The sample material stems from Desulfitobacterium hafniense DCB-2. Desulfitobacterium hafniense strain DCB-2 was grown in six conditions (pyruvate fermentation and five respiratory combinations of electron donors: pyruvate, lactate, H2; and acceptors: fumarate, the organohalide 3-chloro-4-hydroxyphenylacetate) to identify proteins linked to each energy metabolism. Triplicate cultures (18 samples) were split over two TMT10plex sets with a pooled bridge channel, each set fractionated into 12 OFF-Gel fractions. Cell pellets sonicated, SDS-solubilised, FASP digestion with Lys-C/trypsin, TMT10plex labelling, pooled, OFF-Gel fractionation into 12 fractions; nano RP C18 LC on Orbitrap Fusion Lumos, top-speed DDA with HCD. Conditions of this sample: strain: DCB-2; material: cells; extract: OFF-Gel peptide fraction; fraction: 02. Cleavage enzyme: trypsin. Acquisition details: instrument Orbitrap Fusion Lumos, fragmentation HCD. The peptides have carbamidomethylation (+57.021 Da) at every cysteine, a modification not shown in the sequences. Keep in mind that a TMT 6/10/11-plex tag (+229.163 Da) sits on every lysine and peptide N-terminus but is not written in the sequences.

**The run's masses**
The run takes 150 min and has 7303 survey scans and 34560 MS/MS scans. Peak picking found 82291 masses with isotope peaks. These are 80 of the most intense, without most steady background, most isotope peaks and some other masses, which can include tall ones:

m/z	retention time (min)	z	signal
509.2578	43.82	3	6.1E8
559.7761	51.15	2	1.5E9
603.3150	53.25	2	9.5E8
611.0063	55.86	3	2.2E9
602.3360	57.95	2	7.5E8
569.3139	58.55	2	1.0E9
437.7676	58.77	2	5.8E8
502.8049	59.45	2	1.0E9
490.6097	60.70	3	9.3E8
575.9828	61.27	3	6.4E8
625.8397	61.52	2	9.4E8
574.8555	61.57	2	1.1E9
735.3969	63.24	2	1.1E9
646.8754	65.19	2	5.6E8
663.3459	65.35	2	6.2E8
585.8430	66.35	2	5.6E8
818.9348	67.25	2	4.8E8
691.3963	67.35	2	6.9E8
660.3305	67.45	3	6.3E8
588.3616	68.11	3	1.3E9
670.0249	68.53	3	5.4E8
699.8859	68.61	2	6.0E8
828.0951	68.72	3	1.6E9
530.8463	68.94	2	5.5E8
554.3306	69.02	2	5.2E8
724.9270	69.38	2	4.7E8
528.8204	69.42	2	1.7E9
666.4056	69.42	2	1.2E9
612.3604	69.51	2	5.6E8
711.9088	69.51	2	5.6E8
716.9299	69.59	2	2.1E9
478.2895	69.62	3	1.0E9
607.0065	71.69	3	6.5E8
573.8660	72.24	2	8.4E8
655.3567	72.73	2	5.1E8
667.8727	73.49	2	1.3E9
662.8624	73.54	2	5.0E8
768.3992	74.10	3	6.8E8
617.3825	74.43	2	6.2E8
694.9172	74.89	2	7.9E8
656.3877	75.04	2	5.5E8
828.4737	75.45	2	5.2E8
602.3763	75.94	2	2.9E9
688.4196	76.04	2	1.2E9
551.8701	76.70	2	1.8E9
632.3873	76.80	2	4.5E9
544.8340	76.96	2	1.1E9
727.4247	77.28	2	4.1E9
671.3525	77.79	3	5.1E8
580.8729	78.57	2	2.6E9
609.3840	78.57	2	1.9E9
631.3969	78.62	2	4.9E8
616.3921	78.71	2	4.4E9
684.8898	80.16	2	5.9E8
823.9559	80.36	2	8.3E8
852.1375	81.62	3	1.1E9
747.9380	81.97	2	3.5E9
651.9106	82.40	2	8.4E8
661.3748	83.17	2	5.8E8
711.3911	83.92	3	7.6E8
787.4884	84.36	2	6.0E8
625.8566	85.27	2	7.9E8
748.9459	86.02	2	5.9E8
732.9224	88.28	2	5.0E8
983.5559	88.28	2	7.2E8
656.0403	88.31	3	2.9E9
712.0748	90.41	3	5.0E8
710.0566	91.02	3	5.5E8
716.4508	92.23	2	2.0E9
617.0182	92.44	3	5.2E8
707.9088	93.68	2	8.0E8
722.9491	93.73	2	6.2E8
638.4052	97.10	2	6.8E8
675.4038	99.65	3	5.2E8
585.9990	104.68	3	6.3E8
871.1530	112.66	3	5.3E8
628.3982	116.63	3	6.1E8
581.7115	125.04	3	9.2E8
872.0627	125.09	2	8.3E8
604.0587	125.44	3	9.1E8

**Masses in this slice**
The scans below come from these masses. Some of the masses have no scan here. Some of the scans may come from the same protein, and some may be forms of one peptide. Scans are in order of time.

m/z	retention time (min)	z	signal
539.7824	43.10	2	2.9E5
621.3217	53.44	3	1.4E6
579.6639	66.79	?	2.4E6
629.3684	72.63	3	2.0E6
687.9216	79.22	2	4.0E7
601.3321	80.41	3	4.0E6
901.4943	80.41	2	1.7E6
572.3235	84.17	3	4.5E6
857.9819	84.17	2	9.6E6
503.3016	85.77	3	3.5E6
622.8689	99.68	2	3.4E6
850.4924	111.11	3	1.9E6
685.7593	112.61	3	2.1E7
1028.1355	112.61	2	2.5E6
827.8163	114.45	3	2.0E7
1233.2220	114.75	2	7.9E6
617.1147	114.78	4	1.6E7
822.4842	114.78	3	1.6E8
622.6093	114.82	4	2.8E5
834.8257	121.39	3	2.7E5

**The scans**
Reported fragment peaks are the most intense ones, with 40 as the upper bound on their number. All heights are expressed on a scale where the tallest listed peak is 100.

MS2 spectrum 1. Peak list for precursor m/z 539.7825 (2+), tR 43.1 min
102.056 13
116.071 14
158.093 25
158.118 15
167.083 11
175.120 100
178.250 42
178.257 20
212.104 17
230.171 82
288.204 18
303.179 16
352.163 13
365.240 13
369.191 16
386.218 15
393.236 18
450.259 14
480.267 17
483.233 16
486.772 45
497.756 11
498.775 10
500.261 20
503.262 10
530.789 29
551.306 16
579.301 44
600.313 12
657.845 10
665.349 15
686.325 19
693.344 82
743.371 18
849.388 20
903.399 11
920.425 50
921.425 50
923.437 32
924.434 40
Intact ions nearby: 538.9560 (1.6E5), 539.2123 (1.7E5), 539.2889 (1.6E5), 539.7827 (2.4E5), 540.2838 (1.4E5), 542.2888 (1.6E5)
First choice: YGENPNR [98%]
Assigned peaks:
m/z 102.056: immonium E
m/z 158.093: y1-NH3
m/z 175.120: y1
m/z 230.171: whole tag
m/z 365.240: a1
m/z 369.191: y3-NH3
m/z 386.218: y3
m/z 393.236: b1
m/z 450.259: b2
m/z 483.233: y4-NH3
m/z 500.261: y4
m/z 551.306: a3
m/z 579.301: b3
m/z 665.349: a4
m/z 686.325: y6
m/z 693.344: b4

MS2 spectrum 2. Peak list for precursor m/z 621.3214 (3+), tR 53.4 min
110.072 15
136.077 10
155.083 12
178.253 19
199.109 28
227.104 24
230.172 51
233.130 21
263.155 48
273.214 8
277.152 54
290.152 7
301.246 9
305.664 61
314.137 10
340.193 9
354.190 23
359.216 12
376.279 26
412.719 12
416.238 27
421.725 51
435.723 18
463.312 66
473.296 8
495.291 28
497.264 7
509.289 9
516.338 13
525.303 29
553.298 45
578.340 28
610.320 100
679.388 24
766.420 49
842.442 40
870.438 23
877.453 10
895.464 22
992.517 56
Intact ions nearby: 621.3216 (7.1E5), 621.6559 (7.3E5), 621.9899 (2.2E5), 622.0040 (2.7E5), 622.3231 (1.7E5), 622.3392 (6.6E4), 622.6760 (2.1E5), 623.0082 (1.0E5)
First choice: EGHGPYPESTDSK [99%]
Assigned peaks:
m/z 110.072: immonium H
m/z 136.077: immonium Y
m/z 155.083: int GP
m/z 199.109: int PE-CO
m/z 227.104: int PE
m/z 230.172: whole tag
m/z 277.152: b3++
m/z 305.664: b4++
m/z 314.137: int PES
m/z 354.190: b5++
m/z 359.216: b1
m/z 376.279: y1
m/z 416.238: b2
m/z 435.723: b6++
m/z 463.312: y2
m/z 525.303: a3
m/z 553.298: b3
m/z 578.340: y3
m/z 610.320: b4
m/z 679.388: y4
m/z 766.420: y5
m/z 842.442: a6
m/z 870.438: b6
m/z 877.453: y6-H2O
m/z 895.464: y6
m/z 992.517: y7

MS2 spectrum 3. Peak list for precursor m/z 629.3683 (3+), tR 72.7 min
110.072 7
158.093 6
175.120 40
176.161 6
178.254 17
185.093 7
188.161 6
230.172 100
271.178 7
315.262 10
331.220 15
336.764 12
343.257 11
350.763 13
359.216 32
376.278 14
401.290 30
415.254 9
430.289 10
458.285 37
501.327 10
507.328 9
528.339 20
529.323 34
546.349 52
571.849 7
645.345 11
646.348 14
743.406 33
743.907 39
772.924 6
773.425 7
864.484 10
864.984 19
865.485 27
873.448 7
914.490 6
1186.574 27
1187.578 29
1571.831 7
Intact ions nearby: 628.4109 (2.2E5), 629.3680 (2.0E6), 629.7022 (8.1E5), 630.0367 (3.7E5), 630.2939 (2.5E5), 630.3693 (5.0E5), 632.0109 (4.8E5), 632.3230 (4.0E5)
First choice: LKPSEENNDILR [99%]
Assigned peaks:
m/z 158.093: y1-NH3
m/z 175.120: y1
m/z 230.172: whole tag
m/z 271.178: y2-NH3
m/z 315.262: a1
m/z 343.257: b1
m/z 350.763: b2++
m/z 401.290: y3
m/z 507.328: b5++
m/z 571.849: b6++
m/z 743.406: b9++
m/z 743.907: b9++ isotope
m/z 873.448: y7
m/z 1186.574: y10
m/z 1187.578: y10 isotope

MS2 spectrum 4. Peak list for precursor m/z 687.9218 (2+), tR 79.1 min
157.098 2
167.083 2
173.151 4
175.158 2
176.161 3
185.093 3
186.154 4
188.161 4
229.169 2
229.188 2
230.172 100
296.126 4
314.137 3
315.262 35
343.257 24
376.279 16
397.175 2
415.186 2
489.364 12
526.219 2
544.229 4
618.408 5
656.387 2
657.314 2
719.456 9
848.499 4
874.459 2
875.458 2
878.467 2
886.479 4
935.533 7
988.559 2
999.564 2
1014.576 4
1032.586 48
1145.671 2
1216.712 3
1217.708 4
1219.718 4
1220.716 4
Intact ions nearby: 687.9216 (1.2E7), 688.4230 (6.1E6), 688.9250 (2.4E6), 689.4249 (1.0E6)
First choice: IPSETELK [99%]
Assigned peaks:
m/z 157.098: int PS-CO
m/z 167.083: int PS-H2O
m/z 185.093: int PS
m/z 230.172: whole tag
m/z 296.126: int PSE-H2O
m/z 314.137: int PSE
m/z 315.262: a1
m/z 343.257: b1
m/z 376.279: y1
m/z 415.186: int PSET
m/z 489.364: y2
m/z 544.229: int PSETE
m/z 618.408: y3
m/z 656.387: b4
m/z 657.314: int PSETEL
m/z 719.456: y4
m/z 848.499: y5
m/z 886.479: b6
m/z 935.533: y6
m/z 999.564: b7
m/z 1014.576: y7-H2O
m/z 1032.586: y7

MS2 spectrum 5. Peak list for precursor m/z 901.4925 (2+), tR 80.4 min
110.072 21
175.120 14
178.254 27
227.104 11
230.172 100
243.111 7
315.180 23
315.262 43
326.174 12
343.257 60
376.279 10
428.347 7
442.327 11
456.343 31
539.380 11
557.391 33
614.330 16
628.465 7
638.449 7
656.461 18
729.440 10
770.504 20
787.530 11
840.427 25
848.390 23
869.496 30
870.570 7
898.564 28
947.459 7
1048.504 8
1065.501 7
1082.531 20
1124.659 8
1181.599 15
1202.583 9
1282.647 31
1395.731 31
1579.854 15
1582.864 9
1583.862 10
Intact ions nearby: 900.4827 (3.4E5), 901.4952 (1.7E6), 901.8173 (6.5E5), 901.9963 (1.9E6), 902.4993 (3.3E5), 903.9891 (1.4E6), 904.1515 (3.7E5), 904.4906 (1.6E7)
First choice: IITVNQPEVAEGM(+15.99)R [85%] / none of these [15%]
Assigned peaks:
m/z 175.120: y1
m/z 230.172: whole tag
m/z 315.180: y3-CH4SO
m/z 315.262: a1
m/z 326.174: int PEV
m/z 343.257: b1
m/z 428.347: a2
m/z 456.343: b2
m/z 539.380: b3-H2O
m/z 557.391: b3
m/z 614.330: y6-CH4SO
m/z 628.465: a4
m/z 638.449: b4-H2O
m/z 656.461: b4
m/z 770.504: b5
m/z 840.427: y8-CH4SO
m/z 869.496: precursor-CH4SO++
m/z 870.570: a6
m/z 898.564: b6
m/z 1082.531: y10-CH4SO
m/z 1124.659: b8
m/z 1181.599: y11-CH4SO
m/z 1282.647: y12-CH4SO
m/z 1395.731: y13-CH4SO

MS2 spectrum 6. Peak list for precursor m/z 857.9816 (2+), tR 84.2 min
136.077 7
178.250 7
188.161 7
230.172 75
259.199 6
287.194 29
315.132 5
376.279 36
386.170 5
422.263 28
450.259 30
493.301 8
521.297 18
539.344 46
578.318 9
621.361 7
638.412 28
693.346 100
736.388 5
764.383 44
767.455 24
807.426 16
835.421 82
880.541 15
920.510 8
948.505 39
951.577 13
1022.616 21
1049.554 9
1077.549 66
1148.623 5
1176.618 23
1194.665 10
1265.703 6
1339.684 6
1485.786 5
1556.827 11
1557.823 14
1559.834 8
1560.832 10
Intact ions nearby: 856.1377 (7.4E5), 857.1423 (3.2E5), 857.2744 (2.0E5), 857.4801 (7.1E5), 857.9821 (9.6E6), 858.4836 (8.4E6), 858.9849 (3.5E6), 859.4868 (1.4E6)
First choice: GYAGDAAIEVYK [99%]
Assigned peaks:
m/z 136.077: immonium Y
m/z 230.172: whole tag
m/z 259.199: a1
m/z 287.194: b1
m/z 315.132: int AGDA
m/z 376.279: y1
m/z 422.263: a2
m/z 450.259: b2
m/z 493.301: a3
m/z 521.297: b3
m/z 539.344: y2
m/z 578.318: b4
m/z 638.412: y3
m/z 693.346: b5
m/z 736.388: a6
m/z 764.383: b6
m/z 767.455: y4
m/z 807.426: a7
m/z 835.421: b7
m/z 880.541: y5
m/z 920.510: a8
m/z 948.505: b8
m/z 951.577: y6
m/z 1022.616: y7
m/z 1049.554: a9
m/z 1077.549: b9
m/z 1148.623: a10
m/z 1176.618: b10
m/z 1194.665: y9
m/z 1265.703: y10
m/z 1339.684: b11

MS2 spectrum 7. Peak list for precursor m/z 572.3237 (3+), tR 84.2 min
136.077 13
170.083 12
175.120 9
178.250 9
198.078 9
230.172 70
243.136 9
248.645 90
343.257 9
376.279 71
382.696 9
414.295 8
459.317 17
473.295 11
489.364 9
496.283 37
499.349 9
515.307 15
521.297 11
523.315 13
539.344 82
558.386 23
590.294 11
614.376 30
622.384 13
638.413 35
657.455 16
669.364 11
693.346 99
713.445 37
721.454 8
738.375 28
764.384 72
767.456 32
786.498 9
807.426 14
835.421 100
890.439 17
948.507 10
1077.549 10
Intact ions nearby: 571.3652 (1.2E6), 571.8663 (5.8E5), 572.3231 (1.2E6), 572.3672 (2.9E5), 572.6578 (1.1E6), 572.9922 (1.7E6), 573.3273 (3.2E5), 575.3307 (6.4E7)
The same neutral mass as scan 6, in a different charge state and at about the same time. Shared peaks include that scan's b6, b7, b8, b9, y1, y2, y3 and y4.
First choice: GYAGDAAIEVYK [99%]
Assigned peaks:
m/z 136.077: immonium Y
m/z 230.172: whole tag
m/z 243.136: int IE
m/z 376.279: y1
m/z 521.297: b3
m/z 539.344: y2
m/z 638.413: y3
m/z 693.346: b5
m/z 764.384: b6
m/z 767.456: y4
m/z 807.426: a7
m/z 835.421: b7
m/z 948.507: b8
m/z 1077.549: b9

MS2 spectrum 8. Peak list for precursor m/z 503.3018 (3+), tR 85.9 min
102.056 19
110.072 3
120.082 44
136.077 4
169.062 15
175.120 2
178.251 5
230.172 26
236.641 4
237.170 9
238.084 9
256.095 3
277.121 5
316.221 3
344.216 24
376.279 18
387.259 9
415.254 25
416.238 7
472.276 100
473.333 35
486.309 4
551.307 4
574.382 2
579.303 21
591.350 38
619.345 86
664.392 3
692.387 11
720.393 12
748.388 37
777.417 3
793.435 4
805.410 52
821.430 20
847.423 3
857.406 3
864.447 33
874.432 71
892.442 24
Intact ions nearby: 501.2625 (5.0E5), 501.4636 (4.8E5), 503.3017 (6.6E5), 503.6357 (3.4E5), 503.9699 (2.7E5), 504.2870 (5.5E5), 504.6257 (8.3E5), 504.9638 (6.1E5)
First choice: GEYIELTPK [99%]
Assigned peaks:
m/z 102.056: immonium E
m/z 136.077: immonium Y
m/z 230.172: whole tag
m/z 237.170: y2++
m/z 376.279: y1
m/z 416.238: b2
m/z 473.333: y2
m/z 551.307: a3
m/z 574.382: y3
m/z 579.303: b3
m/z 664.392: a4
m/z 692.387: b4
m/z 793.435: a5
m/z 821.430: b5

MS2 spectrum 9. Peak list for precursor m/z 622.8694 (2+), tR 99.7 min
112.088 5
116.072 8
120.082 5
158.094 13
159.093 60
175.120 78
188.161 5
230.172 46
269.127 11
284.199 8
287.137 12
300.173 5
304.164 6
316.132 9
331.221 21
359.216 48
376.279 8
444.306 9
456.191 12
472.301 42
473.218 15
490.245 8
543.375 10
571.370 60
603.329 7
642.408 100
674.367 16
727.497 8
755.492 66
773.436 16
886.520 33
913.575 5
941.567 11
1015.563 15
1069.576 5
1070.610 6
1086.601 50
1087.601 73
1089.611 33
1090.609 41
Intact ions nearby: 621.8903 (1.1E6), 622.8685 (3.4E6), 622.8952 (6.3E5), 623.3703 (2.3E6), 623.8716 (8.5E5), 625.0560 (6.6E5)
First choice: ELVALWER [99%]
Assigned peaks:
m/z 112.088: immonium R-NH3
m/z 158.094: y1-NH3
m/z 159.093: immonium W
m/z 175.120: y1
m/z 230.172: whole tag
m/z 284.199: int LVA
m/z 287.137: y2-NH3
m/z 300.173: int LW
m/z 304.164: y2
m/z 316.132: int WE
m/z 331.221: a1
m/z 359.216: b1
m/z 444.306: a2
m/z 472.301: b2
m/z 473.218: y3-NH3
m/z 490.245: y3
m/z 543.375: a3
m/z 571.370: b3
m/z 603.329: y4
m/z 642.408: b4
m/z 674.367: y5
m/z 727.497: a5
m/z 755.492: b5
m/z 773.436: y6
m/z 886.520: y7
m/z 913.575: a6
m/z 941.567: b6
m/z 1070.610: b7

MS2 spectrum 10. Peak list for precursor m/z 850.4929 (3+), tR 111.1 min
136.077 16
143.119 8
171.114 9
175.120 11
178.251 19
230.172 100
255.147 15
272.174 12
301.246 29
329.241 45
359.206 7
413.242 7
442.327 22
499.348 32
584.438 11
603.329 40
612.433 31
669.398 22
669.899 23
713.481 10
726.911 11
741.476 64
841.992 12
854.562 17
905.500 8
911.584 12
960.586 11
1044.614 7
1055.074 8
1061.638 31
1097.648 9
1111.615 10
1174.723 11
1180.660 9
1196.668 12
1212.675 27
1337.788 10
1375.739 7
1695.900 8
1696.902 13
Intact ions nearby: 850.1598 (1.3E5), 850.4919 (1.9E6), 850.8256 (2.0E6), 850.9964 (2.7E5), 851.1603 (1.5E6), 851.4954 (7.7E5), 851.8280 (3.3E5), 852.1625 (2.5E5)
First choice: VLGLEIGADDYITKPFSPR [90%] / VIGLELGADDYITKPFSPR [10%]
These differ only by I and L, which have the same mass.
Assigned peaks (top candidate):
m/z 136.077: immonium Y
m/z 143.119: int LG-CO
m/z 171.114: int LG
m/z 175.120: y1
m/z 230.172: whole tag
m/z 255.147: y2-NH3
m/z 272.174: y2
m/z 301.246: a1
m/z 329.241: b1
m/z 359.206: y3
m/z 413.242: int LGLE
m/z 442.327: b2
m/z 499.348: b3
m/z 584.438: a4
m/z 603.329: y5
m/z 612.433: b4
m/z 669.398: y9++
m/z 669.899: y9++ isotope
m/z 713.481: a5
m/z 726.911: y10++
m/z 741.476: b5
m/z 854.562: b6
m/z 911.584: b7
m/z 960.586: y6
m/z 1044.614: y7-NH3
m/z 1061.638: y7
m/z 1097.648: b9
m/z 1174.723: y8
m/z 1212.675: b10
m/z 1337.788: y9
m/z 1375.739: b11
m/z 1695.900: y13
m/z 1696.902: y13 isotope

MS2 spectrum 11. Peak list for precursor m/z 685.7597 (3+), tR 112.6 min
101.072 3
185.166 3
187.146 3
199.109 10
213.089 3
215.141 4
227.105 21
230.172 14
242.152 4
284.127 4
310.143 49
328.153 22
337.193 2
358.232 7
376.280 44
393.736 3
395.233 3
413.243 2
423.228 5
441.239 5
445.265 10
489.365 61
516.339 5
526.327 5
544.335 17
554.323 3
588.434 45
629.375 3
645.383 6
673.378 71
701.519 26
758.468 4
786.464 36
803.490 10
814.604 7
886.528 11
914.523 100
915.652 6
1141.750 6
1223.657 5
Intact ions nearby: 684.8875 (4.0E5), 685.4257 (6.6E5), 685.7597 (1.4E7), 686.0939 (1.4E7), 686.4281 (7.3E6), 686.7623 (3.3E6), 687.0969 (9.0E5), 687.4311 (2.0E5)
First choice: QSVELQPETLLVLK [99%]
Assigned peaks:
m/z 101.072: immonium Q
m/z 187.146: int TL-CO
m/z 199.109: int PE-CO
m/z 215.141: int TL
m/z 227.105: int PE
m/z 230.172: whole tag
m/z 242.152: int LQ
m/z 310.143: int PET-H2O
m/z 328.153: int PET
m/z 358.232: b1
m/z 376.280: y1
m/z 441.239: int PETL
m/z 445.265: b2
m/z 489.365: y2
m/z 516.339: a3
m/z 526.327: b3-H2O
m/z 544.335: b3
m/z 554.323: int PETLL
m/z 588.434: y3
m/z 645.383: a4
m/z 673.378: b4
m/z 701.519: y4
m/z 758.468: a5
m/z 786.464: b5
m/z 814.604: y5
m/z 886.528: a6
m/z 914.523: b6
m/z 915.652: y6
m/z 1141.750: y8
m/z 1223.657: b9-H2O

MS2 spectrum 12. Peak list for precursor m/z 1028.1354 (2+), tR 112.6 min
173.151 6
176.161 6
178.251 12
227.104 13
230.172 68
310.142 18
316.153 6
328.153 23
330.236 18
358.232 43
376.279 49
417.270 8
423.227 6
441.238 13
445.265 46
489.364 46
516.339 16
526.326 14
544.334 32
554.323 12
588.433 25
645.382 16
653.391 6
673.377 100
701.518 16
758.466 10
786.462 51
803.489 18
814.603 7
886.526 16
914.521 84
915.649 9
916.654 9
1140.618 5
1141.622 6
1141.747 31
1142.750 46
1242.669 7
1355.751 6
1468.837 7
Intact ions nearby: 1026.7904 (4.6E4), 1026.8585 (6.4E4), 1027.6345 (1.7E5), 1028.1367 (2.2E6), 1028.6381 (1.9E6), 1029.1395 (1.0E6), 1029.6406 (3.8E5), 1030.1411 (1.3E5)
Same neutral mass as scan 11, at another charge and at about the same time. The peaks in common include that scan's b6, y1, y2, y3, y4, y5, y6 and y8.
First choice: QSVELQPETLLVLK [99%]
Assigned peaks:
m/z 227.104: int PE
m/z 230.172: whole tag
m/z 310.142: int PET-H2O
m/z 316.153: int SVE
m/z 328.153: int PET
m/z 330.236: a1
m/z 358.232: b1
m/z 376.279: y1
m/z 417.270: a2
m/z 441.238: int PETL
m/z 445.265: b2
m/z 489.364: y2
m/z 516.339: a3
m/z 526.326: b3-H2O
m/z 544.334: b3
m/z 554.323: int PETLL
m/z 588.433: y3
m/z 645.382: a4
m/z 653.391: int PETLLV
m/z 673.377: b4
m/z 701.518: y4
m/z 758.466: a5
m/z 786.462: b5
m/z 814.603: y5
m/z 886.526: a6
m/z 914.521: b6
m/z 915.649: y6
m/z 916.654: y6 isotope
m/z 1140.618: b8
m/z 1141.622: b8 isotope
m/z 1141.747: y8

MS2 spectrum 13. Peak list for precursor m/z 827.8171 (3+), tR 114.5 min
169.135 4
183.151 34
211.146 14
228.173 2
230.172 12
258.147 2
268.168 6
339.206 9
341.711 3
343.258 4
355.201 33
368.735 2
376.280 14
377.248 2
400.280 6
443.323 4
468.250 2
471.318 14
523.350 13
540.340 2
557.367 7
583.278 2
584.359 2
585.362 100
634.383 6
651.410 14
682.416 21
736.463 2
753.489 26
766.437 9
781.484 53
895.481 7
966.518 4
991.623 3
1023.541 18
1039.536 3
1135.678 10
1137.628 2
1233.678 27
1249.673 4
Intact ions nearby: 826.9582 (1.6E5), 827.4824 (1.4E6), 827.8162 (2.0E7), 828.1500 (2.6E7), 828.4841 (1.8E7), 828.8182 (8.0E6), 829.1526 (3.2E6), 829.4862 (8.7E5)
First choice: LGANPVP(+15.99)IQIPIGAEDQFK [50%] / LGANPVPIQIP(+15.99)IGAEDQFK [5%] / none of these [45%]
These differ only in where the modification sits.
Assigned peaks (top candidate):
m/z 183.151: int IP-CO
m/z 211.146: int IP
m/z 230.172: whole tag
m/z 268.168: int PIG
m/z 339.206: int QIP
m/z 343.258: b1
m/z 355.201: int P(+15.99)IQ
m/z 376.280: y1
m/z 400.280: b2
m/z 443.323: a3
m/z 468.250: int PIGAE
m/z 471.318: b3
m/z 523.350: y2
m/z 557.367: a4
m/z 583.278: int PIGAED
m/z 585.362: b4
m/z 634.383: y3-NH3
m/z 651.410: y3
m/z 682.416: b5
m/z 753.489: a6
m/z 766.437: y4
m/z 781.484: b6
m/z 895.481: y5
m/z 966.518: y6
m/z 1023.541: y7
m/z 1135.678: b9
m/z 1233.678: y9

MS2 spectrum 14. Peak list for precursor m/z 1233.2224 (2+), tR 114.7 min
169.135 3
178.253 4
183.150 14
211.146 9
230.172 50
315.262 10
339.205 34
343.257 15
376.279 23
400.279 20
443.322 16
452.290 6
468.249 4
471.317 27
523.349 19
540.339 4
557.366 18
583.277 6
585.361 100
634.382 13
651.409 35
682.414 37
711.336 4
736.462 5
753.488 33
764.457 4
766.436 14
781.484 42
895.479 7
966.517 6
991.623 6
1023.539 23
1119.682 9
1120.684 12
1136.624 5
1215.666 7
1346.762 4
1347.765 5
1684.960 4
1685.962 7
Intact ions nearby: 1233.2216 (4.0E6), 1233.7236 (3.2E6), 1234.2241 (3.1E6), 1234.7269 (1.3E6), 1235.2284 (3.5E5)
First choice: LGANPVPIQIPIGAEDQFK [99%]
Assigned peaks:
m/z 183.150: int PI-CO
m/z 211.146: int PI
m/z 230.172: whole tag
m/z 315.262: a1
m/z 339.205: int PIQ
m/z 343.257: b1
m/z 376.279: y1
m/z 400.279: b2
m/z 443.322: a3
m/z 452.290: int PIQI
m/z 468.249: int PIGAE
m/z 471.317: b3
m/z 523.349: y2
m/z 557.366: a4
m/z 583.277: int PIGAED
m/z 585.361: b4
m/z 634.382: y3-NH3
m/z 651.409: y3
m/z 682.414: b5
m/z 753.488: a6
m/z 764.457: b6-NH3
m/z 766.436: y4
m/z 781.484: b6
m/z 895.479: y5
m/z 966.517: y6
m/z 991.623: b8
m/z 1023.539: y7
m/z 1119.682: b9
m/z 1120.684: b9 isotope
m/z 1136.624: y8
m/z 1215.666: y9-H2O
m/z 1346.762: y10
m/z 1347.765: y10 isotope
m/z 1684.960: y13
m/z 1685.962: y13 isotope

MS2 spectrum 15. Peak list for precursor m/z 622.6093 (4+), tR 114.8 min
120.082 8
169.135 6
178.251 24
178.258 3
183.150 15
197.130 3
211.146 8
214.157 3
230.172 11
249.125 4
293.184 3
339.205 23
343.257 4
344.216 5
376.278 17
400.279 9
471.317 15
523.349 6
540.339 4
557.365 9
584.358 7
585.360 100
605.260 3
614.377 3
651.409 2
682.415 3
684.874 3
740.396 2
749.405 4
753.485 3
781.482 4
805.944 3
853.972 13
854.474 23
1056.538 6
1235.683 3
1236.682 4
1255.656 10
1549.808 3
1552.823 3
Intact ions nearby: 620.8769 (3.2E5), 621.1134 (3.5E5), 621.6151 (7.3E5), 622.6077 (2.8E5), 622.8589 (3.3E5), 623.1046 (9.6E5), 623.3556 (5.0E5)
Compared with scan 14, the neutral mass is about 21.98 Da heavier. Recurring here: scan 14's b2, b3, b4, b5, b6, y1, y2 and y3.
First choice: LGANPVPIQIPIGAEDQFK + a sodium ion in place of a proton (+21.982 Da) (site open) [90%]
Assigned peaks:
m/z 120.082: immonium F
m/z 169.135: int PV-CO
m/z 183.150: int PI-CO
m/z 197.130: int PV
m/z 211.146: int PI
m/z 230.172: whole tag
m/z 339.205: int PIQ
m/z 343.257: b1
m/z 376.278: y1
m/z 400.279: b2
m/z 471.317: b3
m/z 523.349: y2
m/z 557.365: a4
m/z 585.360: b4
m/z 605.260: int PIGAE(+21.98)D
m/z 651.409: y3
m/z 682.415: b5
m/z 684.874: y10++
m/z 740.396: y11-NH3++
m/z 749.405: y4-NH3
m/z 753.485: a6
m/z 781.482: b6
m/z 853.972: y13++
m/z 854.474: y13++ isotope
m/z 1255.656: y9

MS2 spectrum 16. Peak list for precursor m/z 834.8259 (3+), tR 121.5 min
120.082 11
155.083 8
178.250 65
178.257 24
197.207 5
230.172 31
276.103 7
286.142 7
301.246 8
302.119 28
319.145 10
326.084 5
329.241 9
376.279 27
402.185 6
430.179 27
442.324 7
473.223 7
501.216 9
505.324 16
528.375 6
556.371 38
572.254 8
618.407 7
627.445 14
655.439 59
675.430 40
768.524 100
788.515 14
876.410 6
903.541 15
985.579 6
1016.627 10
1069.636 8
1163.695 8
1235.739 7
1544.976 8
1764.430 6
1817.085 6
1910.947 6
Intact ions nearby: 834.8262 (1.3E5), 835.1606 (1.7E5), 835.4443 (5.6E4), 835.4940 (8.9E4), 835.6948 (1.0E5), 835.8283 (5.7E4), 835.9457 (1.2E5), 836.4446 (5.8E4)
First choice: VINVLPGM(+15.99)QAAFIDIGLEK [99%]
Assigned peaks:
m/z 120.082: immonium F
m/z 155.083: int PG
m/z 230.172: whole tag
m/z 276.103: int M(+15.99)Q
m/z 286.142: int DIG
m/z 301.246: a1
m/z 302.119: int PGM(+15.99)
m/z 329.241: b1
m/z 376.279: y1
m/z 430.179: int PGM(+15.99)Q
m/z 442.324: b2
m/z 501.216: int PGM(+15.99)QA
m/z 505.324: y2
m/z 528.375: a3
m/z 556.371: b3
m/z 572.254: int PGM(+15.99)QAA
m/z 618.407: y3
m/z 627.445: a4
m/z 655.439: b4
m/z 675.430: y4
m/z 768.524: b5
m/z 788.515: y5
m/z 903.541: y6
m/z 1016.627: y7
m/z 1069.636: b8
m/z 1163.695: y8

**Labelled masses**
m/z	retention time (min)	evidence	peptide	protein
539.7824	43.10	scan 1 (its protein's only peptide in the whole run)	YGENPNR	glyQ (rests on one peptide)
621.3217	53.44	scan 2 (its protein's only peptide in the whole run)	EGHGPYPESTDSK	NERD domain protein (B8FVB2) (rests on one peptide)
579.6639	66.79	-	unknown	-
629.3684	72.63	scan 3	LKPSEENNDILR	Stage 0 sporulation protein A homolog (B8FT44)
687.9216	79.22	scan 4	IPSETELK	FAD:protein FMN transferase (B8FP26)
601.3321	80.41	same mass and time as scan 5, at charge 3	IITVNQPEVAEGM(+15.99)R	Ribonuclease, Rne/Rng family (B8FUS4)
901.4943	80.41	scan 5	IITVNQPEVAEGM(+15.99)R	Ribonuclease, Rne/Rng family (B8FUS4)
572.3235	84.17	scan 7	GYAGDAAIEVYK	FAD:protein FMN transferase (B8FP26)
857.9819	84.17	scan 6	GYAGDAAIEVYK	FAD:protein FMN transferase (B8FP26)
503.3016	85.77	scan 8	GEYIELTPK	Stage 0 sporulation protein A homolog (B8FT44)
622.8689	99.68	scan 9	ELVALWER	Ribonuclease, Rne/Rng family (B8FUS4)
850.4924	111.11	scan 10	VLGLEIGADDYITKPFSPR	Stage 0 sporulation protein A homolog (B8FT44)
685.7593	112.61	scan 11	QSVELQPETLLVLK	FAD:protein FMN transferase (B8FP26)
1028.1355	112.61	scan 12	QSVELQPETLLVLK	FAD:protein FMN transferase (B8FP26)
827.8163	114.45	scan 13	LGANPVP(+15.99)IQIPIGAEDQFK (only a guess)	fusA, if the peptide is right
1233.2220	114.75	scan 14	LGANPVPIQIPIGAEDQFK	fusA
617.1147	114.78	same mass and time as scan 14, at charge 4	LGANPVPIQIPIGAEDQFK	fusA
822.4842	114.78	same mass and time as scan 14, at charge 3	LGANPVPIQIPIGAEDQFK	fusA
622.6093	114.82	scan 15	LGANPVPIQIPIGAEDQFK, carrying a sodium ion in place of a proton (+21.982 Da) at an undetermined site	fusA
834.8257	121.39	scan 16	VINVLPGM(+15.99)QAAFIDIGLEK	Ribonuclease, Rne/Rng family (B8FUS4)

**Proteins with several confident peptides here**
- Scans 3, 8 and 10: 3 peptides of Stage 0 sporulation protein A homolog (Dhaf_4050, B8FT44). These scans cover residues 91-109, 122-133 and 149-157 of its 227 residues.
- Scans 4, 6, 7, 11 and 12: 3 peptides of FAD:protein FMN transferase (Dhaf_1499, B8FP26). These scans cover residues 121-134, 167-174 and 209-220 of its 380 residues.
- Scans 5, 9 and 16: 3 peptides of Ribonuclease, Rne/Rng family (Dhaf_4339, B8FUS4). These scans cover residues 45-63, 186-193 and 228-241 of its 411 residues.